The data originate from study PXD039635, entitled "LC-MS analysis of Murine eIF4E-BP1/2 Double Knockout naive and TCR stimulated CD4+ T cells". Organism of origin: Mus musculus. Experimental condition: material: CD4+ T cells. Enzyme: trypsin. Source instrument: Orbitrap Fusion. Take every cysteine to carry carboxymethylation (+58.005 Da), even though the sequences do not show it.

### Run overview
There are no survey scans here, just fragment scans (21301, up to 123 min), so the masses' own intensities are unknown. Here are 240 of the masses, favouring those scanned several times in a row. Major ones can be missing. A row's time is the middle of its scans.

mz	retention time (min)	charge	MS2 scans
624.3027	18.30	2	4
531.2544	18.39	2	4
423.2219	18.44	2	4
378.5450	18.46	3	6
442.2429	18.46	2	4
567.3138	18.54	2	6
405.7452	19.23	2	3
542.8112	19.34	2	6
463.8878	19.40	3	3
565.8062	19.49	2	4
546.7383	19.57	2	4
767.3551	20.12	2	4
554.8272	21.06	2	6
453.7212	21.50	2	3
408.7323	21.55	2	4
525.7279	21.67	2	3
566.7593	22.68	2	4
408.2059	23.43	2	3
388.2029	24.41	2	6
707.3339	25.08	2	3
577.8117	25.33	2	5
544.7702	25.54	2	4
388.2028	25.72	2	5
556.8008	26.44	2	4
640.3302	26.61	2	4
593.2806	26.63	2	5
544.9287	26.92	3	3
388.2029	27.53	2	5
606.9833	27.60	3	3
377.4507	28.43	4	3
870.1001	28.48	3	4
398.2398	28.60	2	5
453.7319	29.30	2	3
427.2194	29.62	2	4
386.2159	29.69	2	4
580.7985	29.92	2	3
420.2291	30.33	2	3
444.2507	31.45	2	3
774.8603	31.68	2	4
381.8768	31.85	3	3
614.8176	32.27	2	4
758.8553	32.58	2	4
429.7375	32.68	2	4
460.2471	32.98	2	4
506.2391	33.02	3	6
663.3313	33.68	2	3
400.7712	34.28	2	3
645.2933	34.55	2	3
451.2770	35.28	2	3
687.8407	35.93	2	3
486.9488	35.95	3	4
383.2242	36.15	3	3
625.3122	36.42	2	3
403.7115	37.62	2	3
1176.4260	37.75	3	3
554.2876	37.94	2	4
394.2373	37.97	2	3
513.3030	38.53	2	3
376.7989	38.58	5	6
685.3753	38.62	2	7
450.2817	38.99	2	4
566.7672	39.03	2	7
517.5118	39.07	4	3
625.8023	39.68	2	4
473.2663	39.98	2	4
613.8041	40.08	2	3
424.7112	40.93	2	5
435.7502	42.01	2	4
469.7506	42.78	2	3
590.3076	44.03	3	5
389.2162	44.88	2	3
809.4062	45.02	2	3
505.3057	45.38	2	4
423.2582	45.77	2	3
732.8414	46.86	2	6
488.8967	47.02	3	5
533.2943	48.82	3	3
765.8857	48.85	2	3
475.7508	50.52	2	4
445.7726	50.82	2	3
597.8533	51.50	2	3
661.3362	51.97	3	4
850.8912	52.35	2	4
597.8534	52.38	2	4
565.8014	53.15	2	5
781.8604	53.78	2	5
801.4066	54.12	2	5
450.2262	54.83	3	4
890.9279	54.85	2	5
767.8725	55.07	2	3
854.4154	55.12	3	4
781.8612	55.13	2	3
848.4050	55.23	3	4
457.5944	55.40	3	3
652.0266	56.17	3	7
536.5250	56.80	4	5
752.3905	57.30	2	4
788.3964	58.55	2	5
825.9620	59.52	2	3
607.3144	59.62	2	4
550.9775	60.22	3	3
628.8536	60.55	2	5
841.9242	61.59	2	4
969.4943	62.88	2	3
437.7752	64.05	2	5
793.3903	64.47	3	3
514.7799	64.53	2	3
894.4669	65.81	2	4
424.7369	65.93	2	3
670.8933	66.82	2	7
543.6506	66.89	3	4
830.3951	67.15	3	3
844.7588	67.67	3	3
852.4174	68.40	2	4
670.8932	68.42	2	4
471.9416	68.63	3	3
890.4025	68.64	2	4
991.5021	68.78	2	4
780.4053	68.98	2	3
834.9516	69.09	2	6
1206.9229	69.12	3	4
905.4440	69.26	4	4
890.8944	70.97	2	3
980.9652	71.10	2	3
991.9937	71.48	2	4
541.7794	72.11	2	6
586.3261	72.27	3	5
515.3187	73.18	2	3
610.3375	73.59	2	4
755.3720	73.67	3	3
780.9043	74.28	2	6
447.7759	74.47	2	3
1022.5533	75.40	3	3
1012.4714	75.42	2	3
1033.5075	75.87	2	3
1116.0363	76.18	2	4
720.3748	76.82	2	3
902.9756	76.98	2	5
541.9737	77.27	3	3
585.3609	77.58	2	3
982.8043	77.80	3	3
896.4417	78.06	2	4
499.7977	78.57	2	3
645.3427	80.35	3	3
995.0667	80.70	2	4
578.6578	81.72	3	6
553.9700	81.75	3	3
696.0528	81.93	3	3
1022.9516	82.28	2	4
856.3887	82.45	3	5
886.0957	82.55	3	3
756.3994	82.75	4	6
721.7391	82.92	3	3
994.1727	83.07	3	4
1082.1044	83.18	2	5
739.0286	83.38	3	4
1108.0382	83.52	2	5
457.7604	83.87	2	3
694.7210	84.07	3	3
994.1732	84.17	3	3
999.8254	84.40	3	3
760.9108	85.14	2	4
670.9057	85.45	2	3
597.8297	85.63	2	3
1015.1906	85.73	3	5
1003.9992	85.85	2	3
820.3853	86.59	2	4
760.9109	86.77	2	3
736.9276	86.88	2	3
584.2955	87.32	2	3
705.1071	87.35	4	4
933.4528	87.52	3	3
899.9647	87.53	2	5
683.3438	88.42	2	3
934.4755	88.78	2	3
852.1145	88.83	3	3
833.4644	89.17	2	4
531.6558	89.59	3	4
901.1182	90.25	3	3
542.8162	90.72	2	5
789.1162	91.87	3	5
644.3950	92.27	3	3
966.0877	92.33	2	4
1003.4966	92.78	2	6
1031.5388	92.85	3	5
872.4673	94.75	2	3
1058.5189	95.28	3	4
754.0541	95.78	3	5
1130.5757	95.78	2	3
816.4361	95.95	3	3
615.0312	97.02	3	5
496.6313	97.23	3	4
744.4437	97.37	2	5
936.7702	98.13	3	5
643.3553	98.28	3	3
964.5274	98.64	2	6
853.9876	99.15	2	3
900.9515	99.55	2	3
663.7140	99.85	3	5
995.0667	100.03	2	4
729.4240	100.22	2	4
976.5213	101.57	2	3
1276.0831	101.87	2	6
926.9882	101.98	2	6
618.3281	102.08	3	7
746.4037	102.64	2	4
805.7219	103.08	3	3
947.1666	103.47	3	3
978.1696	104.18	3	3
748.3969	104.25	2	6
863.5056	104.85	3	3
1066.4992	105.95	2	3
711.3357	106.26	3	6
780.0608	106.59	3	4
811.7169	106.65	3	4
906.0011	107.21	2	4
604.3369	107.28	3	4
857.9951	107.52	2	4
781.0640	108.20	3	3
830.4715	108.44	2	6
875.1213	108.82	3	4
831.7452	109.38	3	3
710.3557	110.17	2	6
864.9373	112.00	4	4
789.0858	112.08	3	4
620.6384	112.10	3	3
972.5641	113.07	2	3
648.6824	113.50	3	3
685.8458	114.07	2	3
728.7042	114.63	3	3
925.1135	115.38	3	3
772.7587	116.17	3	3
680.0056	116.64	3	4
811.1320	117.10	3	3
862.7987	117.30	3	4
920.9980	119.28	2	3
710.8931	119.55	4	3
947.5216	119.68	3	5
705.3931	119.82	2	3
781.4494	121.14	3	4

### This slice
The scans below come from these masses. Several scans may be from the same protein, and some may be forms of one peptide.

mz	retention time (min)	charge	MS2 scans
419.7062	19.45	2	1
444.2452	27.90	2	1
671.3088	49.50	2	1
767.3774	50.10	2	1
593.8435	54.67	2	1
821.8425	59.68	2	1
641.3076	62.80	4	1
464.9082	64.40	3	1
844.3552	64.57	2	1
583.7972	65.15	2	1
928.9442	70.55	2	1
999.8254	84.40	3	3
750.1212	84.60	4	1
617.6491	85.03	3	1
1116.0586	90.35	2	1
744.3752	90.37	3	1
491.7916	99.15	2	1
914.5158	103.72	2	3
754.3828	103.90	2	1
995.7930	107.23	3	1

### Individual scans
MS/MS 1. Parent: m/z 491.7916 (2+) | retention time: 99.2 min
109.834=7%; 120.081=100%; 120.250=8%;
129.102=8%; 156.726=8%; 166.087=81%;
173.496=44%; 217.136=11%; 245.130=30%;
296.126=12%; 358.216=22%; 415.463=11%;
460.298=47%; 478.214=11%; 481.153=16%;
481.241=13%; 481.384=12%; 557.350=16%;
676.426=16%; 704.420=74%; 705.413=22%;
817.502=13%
Shortlist:
- KAFLPFLF [0.99]
Protein: Polyprenal reductase (Srd5a3, Q9WUP4)
Ion assignments:
  120.08 imm(F)
  166.09 y1
  217.14 PF-CO internal
  245.13 PF internal
  358.22 FLP internal
  460.30 b4
  557.35 b5
  676.43 a6
  704.42 b6
  817.50 b7

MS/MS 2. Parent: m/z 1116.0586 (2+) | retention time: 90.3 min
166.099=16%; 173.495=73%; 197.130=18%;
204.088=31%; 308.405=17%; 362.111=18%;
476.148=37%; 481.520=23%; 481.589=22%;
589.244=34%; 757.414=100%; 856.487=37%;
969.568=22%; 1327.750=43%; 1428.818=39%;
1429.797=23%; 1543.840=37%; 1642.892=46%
Shortlist:
- GGCEAIVDTGTSLLVGPVEEVK [0.90]
Protein: Cathepsin D (Ctsd, P18242)
Ion assignments:
  197.13 PV internal
  476.15 b5
  589.24 b6
  757.41 y7
  856.49 y8
  969.57 y9
  1327.75 y13
  1428.82 y14
  1543.84 y15
  1642.89 y16

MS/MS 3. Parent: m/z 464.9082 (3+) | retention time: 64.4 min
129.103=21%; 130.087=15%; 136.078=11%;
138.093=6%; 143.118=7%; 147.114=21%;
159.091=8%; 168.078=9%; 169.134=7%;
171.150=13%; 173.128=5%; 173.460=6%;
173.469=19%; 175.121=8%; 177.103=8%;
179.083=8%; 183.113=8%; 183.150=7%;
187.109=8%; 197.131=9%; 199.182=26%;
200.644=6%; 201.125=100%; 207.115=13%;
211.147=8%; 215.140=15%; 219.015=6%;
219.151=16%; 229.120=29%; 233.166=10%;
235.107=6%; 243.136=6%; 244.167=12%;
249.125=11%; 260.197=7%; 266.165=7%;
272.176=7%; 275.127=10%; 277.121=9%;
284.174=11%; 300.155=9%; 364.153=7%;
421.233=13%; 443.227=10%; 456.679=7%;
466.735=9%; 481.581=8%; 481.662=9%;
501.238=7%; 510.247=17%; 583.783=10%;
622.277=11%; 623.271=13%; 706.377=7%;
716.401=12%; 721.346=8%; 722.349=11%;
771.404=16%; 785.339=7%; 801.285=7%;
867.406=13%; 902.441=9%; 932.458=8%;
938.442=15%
Shortlist:
- ILDIACWVHHK [0.99]
Protein: Cathepsin D (Ctsd, P18242)
Ion assignments:
  129.10 y1-H2O
  130.09 y1-NH3
  147.11 y1
  159.09 imm(W)
  199.18 a2
  266.17 y2-H2O
  284.17 y2
  421.23 y3
  583.78 y9 2+
  706.38 y5
  867.41 y6
  938.44 y7

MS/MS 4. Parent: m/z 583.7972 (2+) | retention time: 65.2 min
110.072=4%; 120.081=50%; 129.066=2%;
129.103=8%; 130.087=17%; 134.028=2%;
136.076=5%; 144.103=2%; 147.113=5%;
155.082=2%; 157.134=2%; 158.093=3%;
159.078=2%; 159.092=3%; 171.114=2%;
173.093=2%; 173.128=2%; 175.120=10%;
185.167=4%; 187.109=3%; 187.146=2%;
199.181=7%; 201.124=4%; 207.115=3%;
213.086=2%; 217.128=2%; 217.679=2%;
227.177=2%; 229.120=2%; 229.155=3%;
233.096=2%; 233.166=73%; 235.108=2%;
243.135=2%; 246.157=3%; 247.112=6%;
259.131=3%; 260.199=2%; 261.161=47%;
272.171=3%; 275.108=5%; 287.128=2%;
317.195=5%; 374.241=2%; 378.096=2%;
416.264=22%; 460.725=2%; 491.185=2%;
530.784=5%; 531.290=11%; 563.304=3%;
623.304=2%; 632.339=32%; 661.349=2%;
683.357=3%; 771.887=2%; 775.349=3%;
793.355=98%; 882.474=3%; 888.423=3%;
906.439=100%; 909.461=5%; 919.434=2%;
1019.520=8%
Shortlist:
- FLICTDVAAR [0.99]
Protein: ATP-dependent RNA helicase DDX1 (Ddx1, Q91VR5)
Ion assignments:
  120.08 imm(F)
  158.09 y1-NH3
  171.11 VA internal
  175.12 y1
  199.18 LI-CO internal
  227.18 LI internal
  233.17 a2
  246.16 y2
  247.11 IC-CO internal
  261.16 b2
  275.11 IC internal
  317.20 y3
  378.10 CTD internal
  416.26 y4
  491.19 ICTD internal
  531.29 y5
  632.34 y6
  775.35 y7-H2O
  793.36 y7
  888.42 y8-H2O
  906.44 y8
  1019.52 y9

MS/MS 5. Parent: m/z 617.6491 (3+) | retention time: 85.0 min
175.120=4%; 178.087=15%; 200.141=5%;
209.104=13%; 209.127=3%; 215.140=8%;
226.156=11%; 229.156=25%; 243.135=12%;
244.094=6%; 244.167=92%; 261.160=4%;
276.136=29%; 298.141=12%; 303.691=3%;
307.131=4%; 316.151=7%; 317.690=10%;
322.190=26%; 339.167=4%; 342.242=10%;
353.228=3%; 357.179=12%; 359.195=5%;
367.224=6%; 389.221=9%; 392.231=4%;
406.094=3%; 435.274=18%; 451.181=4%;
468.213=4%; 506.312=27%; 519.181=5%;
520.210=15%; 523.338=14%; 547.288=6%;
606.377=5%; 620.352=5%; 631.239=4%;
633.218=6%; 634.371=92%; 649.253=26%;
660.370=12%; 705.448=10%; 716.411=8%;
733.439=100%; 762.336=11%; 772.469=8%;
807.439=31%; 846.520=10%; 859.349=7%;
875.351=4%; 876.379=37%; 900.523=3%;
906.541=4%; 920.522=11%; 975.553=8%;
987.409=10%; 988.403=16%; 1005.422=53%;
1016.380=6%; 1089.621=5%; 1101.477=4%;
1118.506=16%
Shortlist:
- AHLLAQVIENLECDPK [0.99]
Protein: m7GpppX diphosphatase (Dcps, Q9DAR7)
Ion assignments:
  209.10 b2
  215.14 IE-CO internal
  226.16 y2-H2O
  243.14 IE internal
  244.09 EN internal
  244.17 y2
  317.69 b6 2+
  322.19 b3
  339.17 IEN-H2O internal
  357.18 IEN internal
  359.20 y3
  367.22 b7 2+
  406.09 ECD internal
  435.27 b4
  506.31 b5
  519.18 LECD internal
  520.21 y4
  606.38 a6
  631.24 y5-H2O
  634.37 b6
  649.25 y5
  705.45 a7
  716.41 b7-NH3
  733.44 b7
  762.34 y6
  846.52 b8
  859.35 y7-NH3
  876.38 y7
  987.41 y8-H2O
  988.40 y8-NH3
  1005.42 y8
  1089.62 b10
  1101.48 y9-NH3
  1118.51 y9

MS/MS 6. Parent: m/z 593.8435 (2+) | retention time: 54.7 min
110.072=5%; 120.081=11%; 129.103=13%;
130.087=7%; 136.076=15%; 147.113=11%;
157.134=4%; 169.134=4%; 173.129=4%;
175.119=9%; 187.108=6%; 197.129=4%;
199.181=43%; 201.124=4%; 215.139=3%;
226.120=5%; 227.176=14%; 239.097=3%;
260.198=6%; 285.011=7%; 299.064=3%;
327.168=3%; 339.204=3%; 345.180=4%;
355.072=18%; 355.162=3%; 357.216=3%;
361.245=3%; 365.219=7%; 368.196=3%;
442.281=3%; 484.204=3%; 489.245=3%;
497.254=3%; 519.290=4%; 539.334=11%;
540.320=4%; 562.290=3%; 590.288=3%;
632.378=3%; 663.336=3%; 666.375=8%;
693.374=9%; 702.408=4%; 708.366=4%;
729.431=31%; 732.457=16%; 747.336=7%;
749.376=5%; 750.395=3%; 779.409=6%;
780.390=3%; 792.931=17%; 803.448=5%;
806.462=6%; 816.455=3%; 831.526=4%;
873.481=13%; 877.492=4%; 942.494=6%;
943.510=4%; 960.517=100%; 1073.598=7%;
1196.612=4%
Shortlist:
- IISGSPLGSLSR [0.99]
Protein: Caspase recruitment domain-containing protein 11 (Card11, Q8CIS0)
Ion assignments:
  173.13 IS-CO internal
  175.12 y1
  199.18 a2
  201.12 IS internal
  227.18 b2
  345.18 ISGS internal
  365.22 y7 2+
  519.29 y5
  632.38 y6
  729.43 y7
  816.46 y8
  873.48 y9
  942.49 y10-H2O
  960.52 y10
  1073.60 y11

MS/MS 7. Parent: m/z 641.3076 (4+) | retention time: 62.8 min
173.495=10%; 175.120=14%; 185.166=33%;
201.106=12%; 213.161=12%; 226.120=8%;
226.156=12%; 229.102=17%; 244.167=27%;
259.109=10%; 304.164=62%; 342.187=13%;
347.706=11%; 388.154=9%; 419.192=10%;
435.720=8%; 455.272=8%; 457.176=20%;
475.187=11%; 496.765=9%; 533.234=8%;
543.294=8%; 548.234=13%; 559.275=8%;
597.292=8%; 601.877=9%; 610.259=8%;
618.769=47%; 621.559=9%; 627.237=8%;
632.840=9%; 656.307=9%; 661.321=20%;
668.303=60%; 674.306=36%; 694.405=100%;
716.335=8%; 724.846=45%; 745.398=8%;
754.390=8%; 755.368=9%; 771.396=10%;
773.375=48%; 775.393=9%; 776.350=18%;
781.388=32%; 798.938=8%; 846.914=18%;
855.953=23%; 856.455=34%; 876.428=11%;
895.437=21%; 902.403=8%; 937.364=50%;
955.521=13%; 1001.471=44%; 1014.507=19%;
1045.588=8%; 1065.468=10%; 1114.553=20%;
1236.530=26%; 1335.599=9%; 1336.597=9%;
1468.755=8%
Shortlist:
- VKDTDDVPMILVGNKCDLEDER [0.99]
Protein: Ras-related protein Rap-1b (Rap1b, Q99JI6)
Ion assignments:
  175.12 y1
  185.17 LV-CO internal
  201.11 PM-CO internal
  213.16 LV internal
  229.10 PM internal
  304.16 y2
  342.19 PMI internal
  419.19 y3
  435.72 b8 2+
  455.27 PMIL internal
  533.23 y8 2+
  548.23 y4
  559.28 b5
  597.29 y15 3+
  610.26 y10-NH3 2+
  618.77 y10 2+
  661.32 y5
  668.30 y11 2+
  674.31 b6
  716.34 y12-NH3 2+
  724.85 y12 2+
  755.37 b7-H2O
  773.38 b7
  776.35 y6
  781.39 y13 2+
  846.91 y14 2+
  895.44 y15 2+
  937.36 y7
  1001.47 b9
  1065.47 y8
  1114.55 b10
  1236.53 y10
  1335.60 y11
  1336.60 y11 M+1

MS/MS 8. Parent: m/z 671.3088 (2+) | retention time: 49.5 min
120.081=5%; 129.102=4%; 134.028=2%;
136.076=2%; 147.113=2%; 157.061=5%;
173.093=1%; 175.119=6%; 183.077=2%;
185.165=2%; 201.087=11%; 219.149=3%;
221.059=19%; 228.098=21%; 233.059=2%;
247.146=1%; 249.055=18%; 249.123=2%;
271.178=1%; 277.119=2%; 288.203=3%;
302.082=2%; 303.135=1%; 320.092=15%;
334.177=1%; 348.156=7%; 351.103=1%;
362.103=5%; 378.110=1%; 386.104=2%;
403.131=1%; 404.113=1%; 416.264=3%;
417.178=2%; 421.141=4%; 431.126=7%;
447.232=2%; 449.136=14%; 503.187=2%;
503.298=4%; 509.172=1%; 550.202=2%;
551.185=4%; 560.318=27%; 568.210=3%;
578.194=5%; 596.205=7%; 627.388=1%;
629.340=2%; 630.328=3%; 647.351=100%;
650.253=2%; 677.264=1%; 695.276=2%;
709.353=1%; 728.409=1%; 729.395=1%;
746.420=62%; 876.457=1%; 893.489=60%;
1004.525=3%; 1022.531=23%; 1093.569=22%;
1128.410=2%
Shortlist:
- SCAEFVSGSQLR [0.99]
Protein: ATP synthase peripheral stalk subunit d, mitochondrial (Atp5pd, Q9DCX2)
Ion assignments:
  120.08 imm(F)
  173.09 AE-CO internal
  175.12 y1
  183.08 AE-H2O internal
  201.09 AE internal
  219.15 FV-CO internal
  221.06 a2
  233.06 CA internal
  247.15 FV internal
  249.06 b2
  249.12 EF-CO internal
  271.18 y2-NH3
  277.12 EF internal
  288.20 y2
  302.08 b3-H2O
  320.09 b3
  334.18 FVS internal
  348.16 AEF internal
  362.10 CAE internal
  416.26 y3
  421.14 a4
  431.13 b4-H2O
  449.14 b4
  503.30 y4
  509.17 CAEF internal
  560.32 y5
  568.21 a5
  578.19 b5-H2O
  596.21 b5
  629.34 y6-H2O
  630.33 y6-NH3
  647.35 y6
  677.26 b6-H2O
  695.28 b6
  728.41 y7-H2O
  729.40 y7-NH3
  746.42 y7
  876.46 y8-NH3
  893.49 y8
  1004.53 y9-H2O
  1022.53 y9
  1093.57 y10

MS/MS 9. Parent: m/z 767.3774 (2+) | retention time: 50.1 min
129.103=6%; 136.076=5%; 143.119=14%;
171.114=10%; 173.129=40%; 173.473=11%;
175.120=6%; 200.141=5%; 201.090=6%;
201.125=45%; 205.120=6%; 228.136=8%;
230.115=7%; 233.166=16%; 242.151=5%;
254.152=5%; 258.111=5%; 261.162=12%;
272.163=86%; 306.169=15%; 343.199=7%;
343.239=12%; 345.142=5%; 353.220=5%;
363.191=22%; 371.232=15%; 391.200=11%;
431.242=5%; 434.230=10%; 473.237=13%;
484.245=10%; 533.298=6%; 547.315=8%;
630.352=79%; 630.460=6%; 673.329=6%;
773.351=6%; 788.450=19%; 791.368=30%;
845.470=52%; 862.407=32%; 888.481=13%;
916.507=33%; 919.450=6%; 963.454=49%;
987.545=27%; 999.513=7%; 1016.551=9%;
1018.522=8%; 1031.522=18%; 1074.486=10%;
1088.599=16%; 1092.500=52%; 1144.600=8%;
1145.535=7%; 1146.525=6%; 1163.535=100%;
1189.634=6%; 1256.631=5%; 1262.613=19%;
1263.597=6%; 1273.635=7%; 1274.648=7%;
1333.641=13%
Shortlist:
- SIAVAETACPGITDK [0.99]
Protein: Serine/threonine-protein kinase 26 (Stk26, Q99JT2)
Ion assignments:
  129.10 y1-H2O
  143.12 AV-CO internal
  171.11 AV internal
  173.13 a2
  201.09 AE internal
  201.13 b2
  242.15 AVA internal
  254.15 b3-H2O
  272.16 b3
  343.24 a4
  353.22 b4-H2O
  363.19 y3
  371.23 b4
  484.25 PGITD internal
  533.30 y5
  630.35 y6
  773.35 y7-H2O
  791.37 y7
  862.41 y8
  963.45 y9
  1074.49 y10-H2O
  1092.50 y10
  1145.54 y11-H2O
  1163.54 y11
  1262.61 y12
  1333.64 y13

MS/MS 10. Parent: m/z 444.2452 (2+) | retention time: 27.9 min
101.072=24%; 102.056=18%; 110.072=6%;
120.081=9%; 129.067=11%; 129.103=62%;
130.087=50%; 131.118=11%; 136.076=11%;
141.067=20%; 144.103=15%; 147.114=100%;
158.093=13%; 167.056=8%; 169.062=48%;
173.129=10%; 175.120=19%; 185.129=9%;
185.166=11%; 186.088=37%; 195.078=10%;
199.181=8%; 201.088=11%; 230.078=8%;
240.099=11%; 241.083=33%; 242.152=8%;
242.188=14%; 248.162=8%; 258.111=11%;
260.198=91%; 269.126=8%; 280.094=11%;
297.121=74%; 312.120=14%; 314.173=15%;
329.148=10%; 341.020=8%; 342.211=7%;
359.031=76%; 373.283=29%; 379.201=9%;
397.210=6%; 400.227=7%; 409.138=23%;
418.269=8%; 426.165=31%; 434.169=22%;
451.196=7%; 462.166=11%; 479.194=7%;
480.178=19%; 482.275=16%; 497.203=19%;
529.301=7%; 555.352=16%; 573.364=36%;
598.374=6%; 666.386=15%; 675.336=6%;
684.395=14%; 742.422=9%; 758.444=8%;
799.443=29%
Shortlist:
- EGQEAILK [0.99]
Protein: m7GpppX diphosphatase (Dcps, Q9DAR7)
Ion assignments:
  101.07 imm(Q)
  102.06 a1
  129.10 y1-H2O
  130.09 y1-NH3
  147.11 y1
  158.09 GQ-CO internal
  169.06 b2-H2O
  185.13 AI internal
  186.09 GQ internal
  201.09 EA internal
  240.10 QE-H2O internal
  242.19 y2-H2O
  258.11 QE internal
  260.20 y2
  297.12 b3-H2O
  314.17 EAI internal
  329.15 QEA internal
  342.21 y6-H2O 2+
  373.28 y3
  426.17 b4-H2O
  497.20 b5-H2O
  555.35 y5-H2O
  573.36 y5
  684.40 y6-NH3
  758.44 y7

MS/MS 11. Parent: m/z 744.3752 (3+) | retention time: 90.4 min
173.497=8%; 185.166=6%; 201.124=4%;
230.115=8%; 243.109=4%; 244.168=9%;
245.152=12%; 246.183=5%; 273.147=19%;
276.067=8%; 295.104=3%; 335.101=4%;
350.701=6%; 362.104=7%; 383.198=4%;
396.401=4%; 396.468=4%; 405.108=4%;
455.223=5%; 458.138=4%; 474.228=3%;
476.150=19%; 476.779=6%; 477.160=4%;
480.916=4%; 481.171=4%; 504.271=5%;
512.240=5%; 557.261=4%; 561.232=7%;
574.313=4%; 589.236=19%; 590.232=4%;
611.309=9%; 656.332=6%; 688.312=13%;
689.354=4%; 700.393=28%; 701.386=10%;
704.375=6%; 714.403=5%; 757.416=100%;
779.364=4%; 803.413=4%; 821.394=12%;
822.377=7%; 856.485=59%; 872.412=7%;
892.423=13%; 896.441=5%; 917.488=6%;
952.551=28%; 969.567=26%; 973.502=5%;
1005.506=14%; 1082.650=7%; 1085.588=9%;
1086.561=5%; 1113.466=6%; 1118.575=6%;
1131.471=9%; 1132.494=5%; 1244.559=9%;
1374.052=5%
Same neutral mass as scan 2, in a different charge state and at about the same time. Recurring here: that scan's b5, b6, y7, y8 and y9.
Shortlist:
- GGCEAIVDTGTSLLVGPVEEVK [0.99]
Protein: Cathepsin D (Ctsd, P18242)
Ion assignments:
  201.12 SL internal
  246.18 y2
  276.07 b3
  350.70 y6 2+
  362.10 CEA internal
  383.20 GPVE internal
  405.11 b4
  458.14 b5-H2O
  476.15 b5
  476.78 y9-NH3 2+
  504.27 y4
  589.24 b6
  700.39 y6
  757.42 y7
  856.49 y8
  952.55 y9-NH3
  969.57 y9
  1082.65 y10
  1131.47 b12-H2O
  1244.56 b13-H2O

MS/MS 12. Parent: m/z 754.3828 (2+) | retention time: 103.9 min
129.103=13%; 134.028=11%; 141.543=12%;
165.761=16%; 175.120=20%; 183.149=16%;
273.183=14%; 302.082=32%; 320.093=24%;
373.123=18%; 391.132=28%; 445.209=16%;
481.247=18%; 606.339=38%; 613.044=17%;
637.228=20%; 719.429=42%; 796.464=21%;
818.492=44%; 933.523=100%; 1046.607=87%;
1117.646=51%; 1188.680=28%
Shortlist:
- CSAAALDVLANVFR [0.99]
Protein: Transportin-2 (Tnpo2, Q99LG2)
Ion assignments:
  134.03 a1
  175.12 y1
  302.08 b3-H2O
  320.09 b3
  373.12 b4-H2O
  391.13 b4
  606.34 y5
  719.43 y6
  818.49 y7
  933.52 y8
  1046.61 y9
  1117.65 y10
  1188.68 y11

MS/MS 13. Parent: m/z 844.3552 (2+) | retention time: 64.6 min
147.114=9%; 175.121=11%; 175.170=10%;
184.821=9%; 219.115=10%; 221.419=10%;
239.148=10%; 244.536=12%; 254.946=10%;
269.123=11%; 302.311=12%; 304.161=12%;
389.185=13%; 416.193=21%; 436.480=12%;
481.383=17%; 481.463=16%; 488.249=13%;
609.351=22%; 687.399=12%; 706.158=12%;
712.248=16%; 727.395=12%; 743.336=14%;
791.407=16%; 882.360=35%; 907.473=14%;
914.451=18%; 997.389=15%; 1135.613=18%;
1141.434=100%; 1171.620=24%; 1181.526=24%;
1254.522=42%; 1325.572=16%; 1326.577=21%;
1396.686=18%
Shortlist:
- GSAFAIGSDGLCCQSR [0.90]
Protein: ATP-dependent RNA helicase DDX1 (Ddx1, Q91VR5)
Ion assignments:
  175.12 y1
  416.19 b5-H2O
  712.25 y5
  882.36 y7
  997.39 y8
  1141.43 y10
  1254.52 y11
  1325.57 y12
  1326.58 y12 M+1

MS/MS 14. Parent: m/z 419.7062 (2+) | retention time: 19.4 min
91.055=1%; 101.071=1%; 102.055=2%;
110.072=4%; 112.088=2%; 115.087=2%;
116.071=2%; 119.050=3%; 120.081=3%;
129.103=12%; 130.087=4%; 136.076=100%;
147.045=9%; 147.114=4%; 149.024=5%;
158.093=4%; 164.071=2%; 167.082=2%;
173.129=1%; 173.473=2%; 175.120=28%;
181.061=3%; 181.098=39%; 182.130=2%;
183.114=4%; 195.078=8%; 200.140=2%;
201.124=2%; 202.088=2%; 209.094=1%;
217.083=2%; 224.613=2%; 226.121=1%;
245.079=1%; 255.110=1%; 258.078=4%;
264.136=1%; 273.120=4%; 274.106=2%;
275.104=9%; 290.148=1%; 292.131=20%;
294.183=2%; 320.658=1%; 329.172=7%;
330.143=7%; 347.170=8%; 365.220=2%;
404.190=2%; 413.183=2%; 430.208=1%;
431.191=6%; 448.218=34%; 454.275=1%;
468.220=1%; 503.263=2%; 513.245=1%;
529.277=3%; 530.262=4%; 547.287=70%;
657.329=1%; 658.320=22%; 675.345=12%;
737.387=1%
Shortlist:
- YQVTGDR [0.99]
Protein: m7GpppX diphosphatase (Dcps, Q9DAR7)
Ion assignments:
  101.07 imm(Q)
  112.09 imm(R-NH3)
  136.08 imm(Y)
  158.09 y1-NH3
  173.13 VT-CO internal
  175.12 y1
  183.11 VT-H2O internal
  201.12 VT internal
  224.61 y4 2+
  264.14 a2
  273.12 y2-NH3
  274.11 TGD internal
  275.10 b2-NH3
  290.15 y2
  292.13 b2
  329.17 y6-H2O 2+
  330.14 y3-NH3
  347.17 y3
  430.21 y4-H2O
  431.19 y4-NH3
  448.22 y4
  529.28 y5-H2O
  530.26 y5-NH3
  547.29 y5
  658.32 y6-NH3
  675.35 y6

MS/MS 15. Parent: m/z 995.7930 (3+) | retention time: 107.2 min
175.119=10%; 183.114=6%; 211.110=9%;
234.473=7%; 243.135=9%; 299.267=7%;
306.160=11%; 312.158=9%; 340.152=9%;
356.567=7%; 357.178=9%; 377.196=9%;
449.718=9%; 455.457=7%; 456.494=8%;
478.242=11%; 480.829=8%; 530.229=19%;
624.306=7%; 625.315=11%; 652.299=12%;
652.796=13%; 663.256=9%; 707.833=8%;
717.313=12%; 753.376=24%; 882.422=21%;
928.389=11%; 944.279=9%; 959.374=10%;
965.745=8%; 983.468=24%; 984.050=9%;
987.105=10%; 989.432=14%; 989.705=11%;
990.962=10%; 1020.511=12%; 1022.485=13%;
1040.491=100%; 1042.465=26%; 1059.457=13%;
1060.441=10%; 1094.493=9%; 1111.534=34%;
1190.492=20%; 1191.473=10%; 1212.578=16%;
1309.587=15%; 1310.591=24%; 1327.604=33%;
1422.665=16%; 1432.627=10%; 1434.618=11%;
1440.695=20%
Shortlist:
- QVEVDAQQCMLEILDTAGTEQFTAMR [0.99]
Protein: Ras-related protein Rap-1b (Rap1b, Q99JI6)
Ion assignments:
  175.12 y1
  211.11 b2-NH3
  243.14 LE internal
  306.16 y2
  340.15 b3-NH3
  357.18 b3
  377.20 y3
  478.24 y4
  624.31 b6-H2O
  625.32 y5
  753.38 y6
  882.42 y7
  983.47 y8
  1022.49 y9-H2O
  1040.49 y9
  1059.46 b9
  1094.49 y10-NH3
  1111.53 y10
  1190.49 b10
  1212.58 y11
  1309.59 y12-H2O
  1310.59 y12-NH3
  1327.60 y12
  1422.67 y13-H2O
  1432.63 b12
  1440.70 y13

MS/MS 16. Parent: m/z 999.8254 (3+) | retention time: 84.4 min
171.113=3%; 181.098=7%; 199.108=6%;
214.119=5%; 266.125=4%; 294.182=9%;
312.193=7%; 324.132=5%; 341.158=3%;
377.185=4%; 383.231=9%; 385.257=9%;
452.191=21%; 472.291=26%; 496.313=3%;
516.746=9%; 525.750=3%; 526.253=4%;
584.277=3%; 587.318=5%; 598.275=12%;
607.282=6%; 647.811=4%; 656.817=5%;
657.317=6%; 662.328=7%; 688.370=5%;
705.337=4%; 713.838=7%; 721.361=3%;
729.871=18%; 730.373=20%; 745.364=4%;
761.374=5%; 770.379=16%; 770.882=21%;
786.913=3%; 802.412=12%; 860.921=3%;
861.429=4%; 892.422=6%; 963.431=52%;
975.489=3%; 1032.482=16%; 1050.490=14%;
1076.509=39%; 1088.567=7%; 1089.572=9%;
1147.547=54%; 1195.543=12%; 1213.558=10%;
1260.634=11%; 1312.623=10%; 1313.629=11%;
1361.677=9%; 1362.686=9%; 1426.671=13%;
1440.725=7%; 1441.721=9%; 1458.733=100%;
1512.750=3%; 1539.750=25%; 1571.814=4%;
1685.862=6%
Shortlist:
- ADHQPLTEASYVNLPTIALCNTDSPLR [0.99]
Protein: Small ribosomal subunit protein uS2 (Rpsa, P14206)
Ion assignments:
  171.11 PT-CO internal
  181.10 PT-H2O internal
  199.11 PT internal
  214.12 VN internal
  266.13 HQ internal
  294.18 PLT-H2O internal
  312.19 PLT internal
  324.13 b3
  377.19 YVN internal
  383.23 PTIA internal
  385.26 y3
  452.19 b4
  472.29 y4
  496.31 PTIAL internal
  516.75 b10-H2O 2+
  525.75 b10 2+
  587.32 y5
  598.28 b11-H2O 2+
  607.28 b11 2+
  647.81 b12-H2O 2+
  656.82 b12 2+
  657.32 b12 2+ M+1
  662.33 b6
  688.37 y6
  713.84 b13 2+
  721.36 y13-NH3 2+
  729.87 y13 2+
  730.37 y13 2+ M+1
  745.36 b7-H2O
  761.37 b14-H2O 2+
  770.38 b14 2+
  770.88 b14 2+ M+1
  802.41 y7
  860.92 b16-NH3 2+
  861.43 b16-NH3 2+ M+1
  892.42 b8
  963.43 y8
  1032.48 b10-H2O
  1050.49 b10
  1076.51 y9
  1147.55 y10
  1195.54 b11-H2O
  1213.56 b11
  1260.63 y11
  1312.62 b12
  1313.63 b12 M+1
  1361.68 y12
  1362.69 y12 M+1
  1426.67 b13
  1440.73 y13-H2O
  1441.72 y13-NH3
  1458.73 y13
  1539.75 b14
  1571.81 y14
  1685.86 y15

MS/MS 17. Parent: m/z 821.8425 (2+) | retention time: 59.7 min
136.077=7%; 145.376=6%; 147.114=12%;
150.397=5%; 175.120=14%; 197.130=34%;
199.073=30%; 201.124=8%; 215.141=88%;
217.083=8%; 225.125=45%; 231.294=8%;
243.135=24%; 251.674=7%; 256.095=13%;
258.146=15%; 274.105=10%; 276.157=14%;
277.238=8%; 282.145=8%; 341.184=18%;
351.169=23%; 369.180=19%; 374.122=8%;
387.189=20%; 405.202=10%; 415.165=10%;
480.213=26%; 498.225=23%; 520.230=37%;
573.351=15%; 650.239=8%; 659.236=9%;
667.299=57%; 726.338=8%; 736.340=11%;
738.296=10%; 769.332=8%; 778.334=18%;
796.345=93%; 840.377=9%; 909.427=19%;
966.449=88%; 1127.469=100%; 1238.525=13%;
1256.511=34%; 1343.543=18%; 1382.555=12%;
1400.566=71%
Shortlist:
- ELGSECGIEFDEEK [0.99]
Protein: Dolichyl-diphosphooligosaccharide--protein glycosyltransferase 48 kDa subunit (Ddost, O54734)
Ion assignments:
  147.11 y1
  199.07 SE-H2O internal
  215.14 a2
  217.08 SE internal
  225.13 b2-H2O
  243.14 b2
  256.10 GSE-H2O internal
  258.15 y2-H2O
  274.11 GSE internal
  276.16 y2
  282.15 b3-H2O
  369.18 b4-H2O
  374.12 DEE internal
  387.19 b4
  405.20 y3
  498.23 b5-H2O
  520.23 y4
  659.24 b6-H2O
  667.30 y5
  778.33 y6-H2O
  796.35 y6
  909.43 y7
  966.45 y8
  1127.47 y9
  1256.51 y10
  1343.54 y11
  1382.56 y12-H2O
  1400.57 y12

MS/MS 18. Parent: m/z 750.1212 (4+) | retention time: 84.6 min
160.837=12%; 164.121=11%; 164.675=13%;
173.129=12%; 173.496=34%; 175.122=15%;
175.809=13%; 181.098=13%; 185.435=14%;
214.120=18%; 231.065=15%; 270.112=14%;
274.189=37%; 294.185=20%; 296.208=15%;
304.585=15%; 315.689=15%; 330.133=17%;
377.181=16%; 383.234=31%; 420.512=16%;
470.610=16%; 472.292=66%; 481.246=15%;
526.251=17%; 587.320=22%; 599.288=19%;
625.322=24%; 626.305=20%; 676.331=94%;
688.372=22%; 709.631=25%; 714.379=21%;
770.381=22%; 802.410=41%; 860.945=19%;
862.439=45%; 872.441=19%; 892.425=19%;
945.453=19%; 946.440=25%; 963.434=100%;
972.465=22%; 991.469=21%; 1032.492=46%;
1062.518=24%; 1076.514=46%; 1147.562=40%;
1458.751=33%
The same neutral mass as scan 16, in a different charge state and at about the same time. Recurring here: scan 16's y4, y5, y6, y7, y8, y9, y10 and y13.
Shortlist:
- ADHQPLTEASYVNLPTIALCNTDSPLR [0.90]
Protein: Small ribosomal subunit protein uS2 (Rpsa, P14206)
Ion assignments:
  175.12 y1
  214.12 VN internal
  383.23 PTIA internal
  472.29 y4
  587.32 y5
  688.37 y6
  770.38 b14 2+
  802.41 y7
  892.43 b8
  945.45 b9-H2O
  946.44 b9-NH3
  963.43 y8
  1032.49 b10-H2O
  1076.51 y9
  1147.56 y10
  1458.75 y13

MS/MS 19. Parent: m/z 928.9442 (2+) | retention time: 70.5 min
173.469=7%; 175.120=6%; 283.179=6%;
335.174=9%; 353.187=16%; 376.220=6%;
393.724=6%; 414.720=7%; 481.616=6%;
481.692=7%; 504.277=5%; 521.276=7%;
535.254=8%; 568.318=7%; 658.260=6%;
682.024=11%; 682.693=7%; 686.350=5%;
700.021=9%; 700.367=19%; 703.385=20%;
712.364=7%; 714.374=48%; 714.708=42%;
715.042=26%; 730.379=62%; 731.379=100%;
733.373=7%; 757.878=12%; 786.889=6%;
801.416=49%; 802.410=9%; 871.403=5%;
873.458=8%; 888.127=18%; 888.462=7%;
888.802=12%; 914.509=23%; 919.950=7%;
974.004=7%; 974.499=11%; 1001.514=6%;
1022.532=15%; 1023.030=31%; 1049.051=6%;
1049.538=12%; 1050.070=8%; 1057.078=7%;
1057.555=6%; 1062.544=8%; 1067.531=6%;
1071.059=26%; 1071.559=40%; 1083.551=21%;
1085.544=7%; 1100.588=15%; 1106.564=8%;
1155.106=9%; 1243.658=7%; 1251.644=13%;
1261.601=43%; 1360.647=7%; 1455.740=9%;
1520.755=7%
Shortlist:
- VGEGPGVCWLAPEQTAGK [0.99]
Protein: Aminopeptidase B (Rnpep, Q8VCT3)
Ion assignments:
  376.22 y4
  504.28 y5
  712.36 y7-H2O
  730.38 y7
  757.88 y14 2+
  801.42 y8
  914.51 y9
  919.95 precursor-H2O 2+
  1083.55 y10-NH3
  1100.59 y10
  1261.60 y11
  1360.65 y12

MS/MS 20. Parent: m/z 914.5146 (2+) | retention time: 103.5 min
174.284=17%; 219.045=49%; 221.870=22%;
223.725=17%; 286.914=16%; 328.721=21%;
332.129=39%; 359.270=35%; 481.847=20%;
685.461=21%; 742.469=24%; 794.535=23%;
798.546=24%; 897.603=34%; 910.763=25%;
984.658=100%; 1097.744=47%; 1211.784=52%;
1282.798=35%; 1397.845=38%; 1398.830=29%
Shortlist:
- GCIVDANLSVLNLVIVK [0.99]
Protein: Small ribosomal subunit protein eS6 (Rps6, P62754)
Ion assignments:
  219.05 b2
  332.13 b3
  359.27 y3
  685.46 y6
  798.55 y7
  897.60 y8
  984.66 y9
  1097.74 y10
  1211.78 y11
  1282.80 y12
  1397.85 y13

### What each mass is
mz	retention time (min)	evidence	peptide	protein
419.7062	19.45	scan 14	YQVTGDR	Dcps
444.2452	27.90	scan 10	EGQEAILK	Dcps
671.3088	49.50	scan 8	SCAEFVSGSQLR	Atp5pd
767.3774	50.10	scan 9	SIAVAETACPGITDK	Stk26
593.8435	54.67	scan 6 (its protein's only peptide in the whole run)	IISGSPLGSLSR	Card11 (rests on one peptide)
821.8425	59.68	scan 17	ELGSECGIEFDEEK	Ddost
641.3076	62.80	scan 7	VKDTDDVPMILVGNKCDLEDER	Rap1b
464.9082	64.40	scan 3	ILDIACWVHHK	Ctsd
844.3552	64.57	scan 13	GSAFAIGSDGLCCQSR	Ddx1
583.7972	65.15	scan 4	FLICTDVAAR	Ddx1
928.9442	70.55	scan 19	VGEGPGVCWLAPEQTAGK	Rnpep
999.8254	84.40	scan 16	ADHQPLTEASYVNLPTIALCNTDSPLR	Rpsa
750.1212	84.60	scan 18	ADHQPLTEASYVNLPTIALCNTDSPLR	Rpsa
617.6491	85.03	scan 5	AHLLAQVIENLECDPK	Dcps
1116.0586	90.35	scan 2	GGCEAIVDTGTSLLVGPVEEVK	Ctsd
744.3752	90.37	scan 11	GGCEAIVDTGTSLLVGPVEEVK	Ctsd
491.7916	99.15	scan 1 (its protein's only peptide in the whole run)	KAFLPFLF	Srd5a3 (rests on one peptide)
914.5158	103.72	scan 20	GCIVDANLSVLNLVIVK	Rps6
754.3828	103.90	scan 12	CSAAALDVLANVFR	Tnpo2
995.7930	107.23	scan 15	QVEVDAQQCMLEILDTAGTEQFTAMR	Rap1b

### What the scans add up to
- Scans 2, 3 and 11: 2 peptides of Cathepsin D (Ctsd, P18242). These scans cover residues 112-122 and 286-307 of its 410 residues.
- Scans 4 and 13: 2 peptides of ATP-dependent RNA helicase DDX1 (Ddx1, Q91VR5). These scans cover residues 99-114 and 568-577 of its 740 residues.
- Scans 5, 10 and 14: 3 peptides of m7GpppX diphosphatase (Dcps, Q9DAR7). These scans cover residues 246-253, 255-261 and 294-309 of its 338 residues.
- Scans 7 and 15: 2 peptides of Ras-related protein Rap-1b (Rap1b, Q99JI6). These scans cover residues 43-68 and 103-124 of its 184 residues.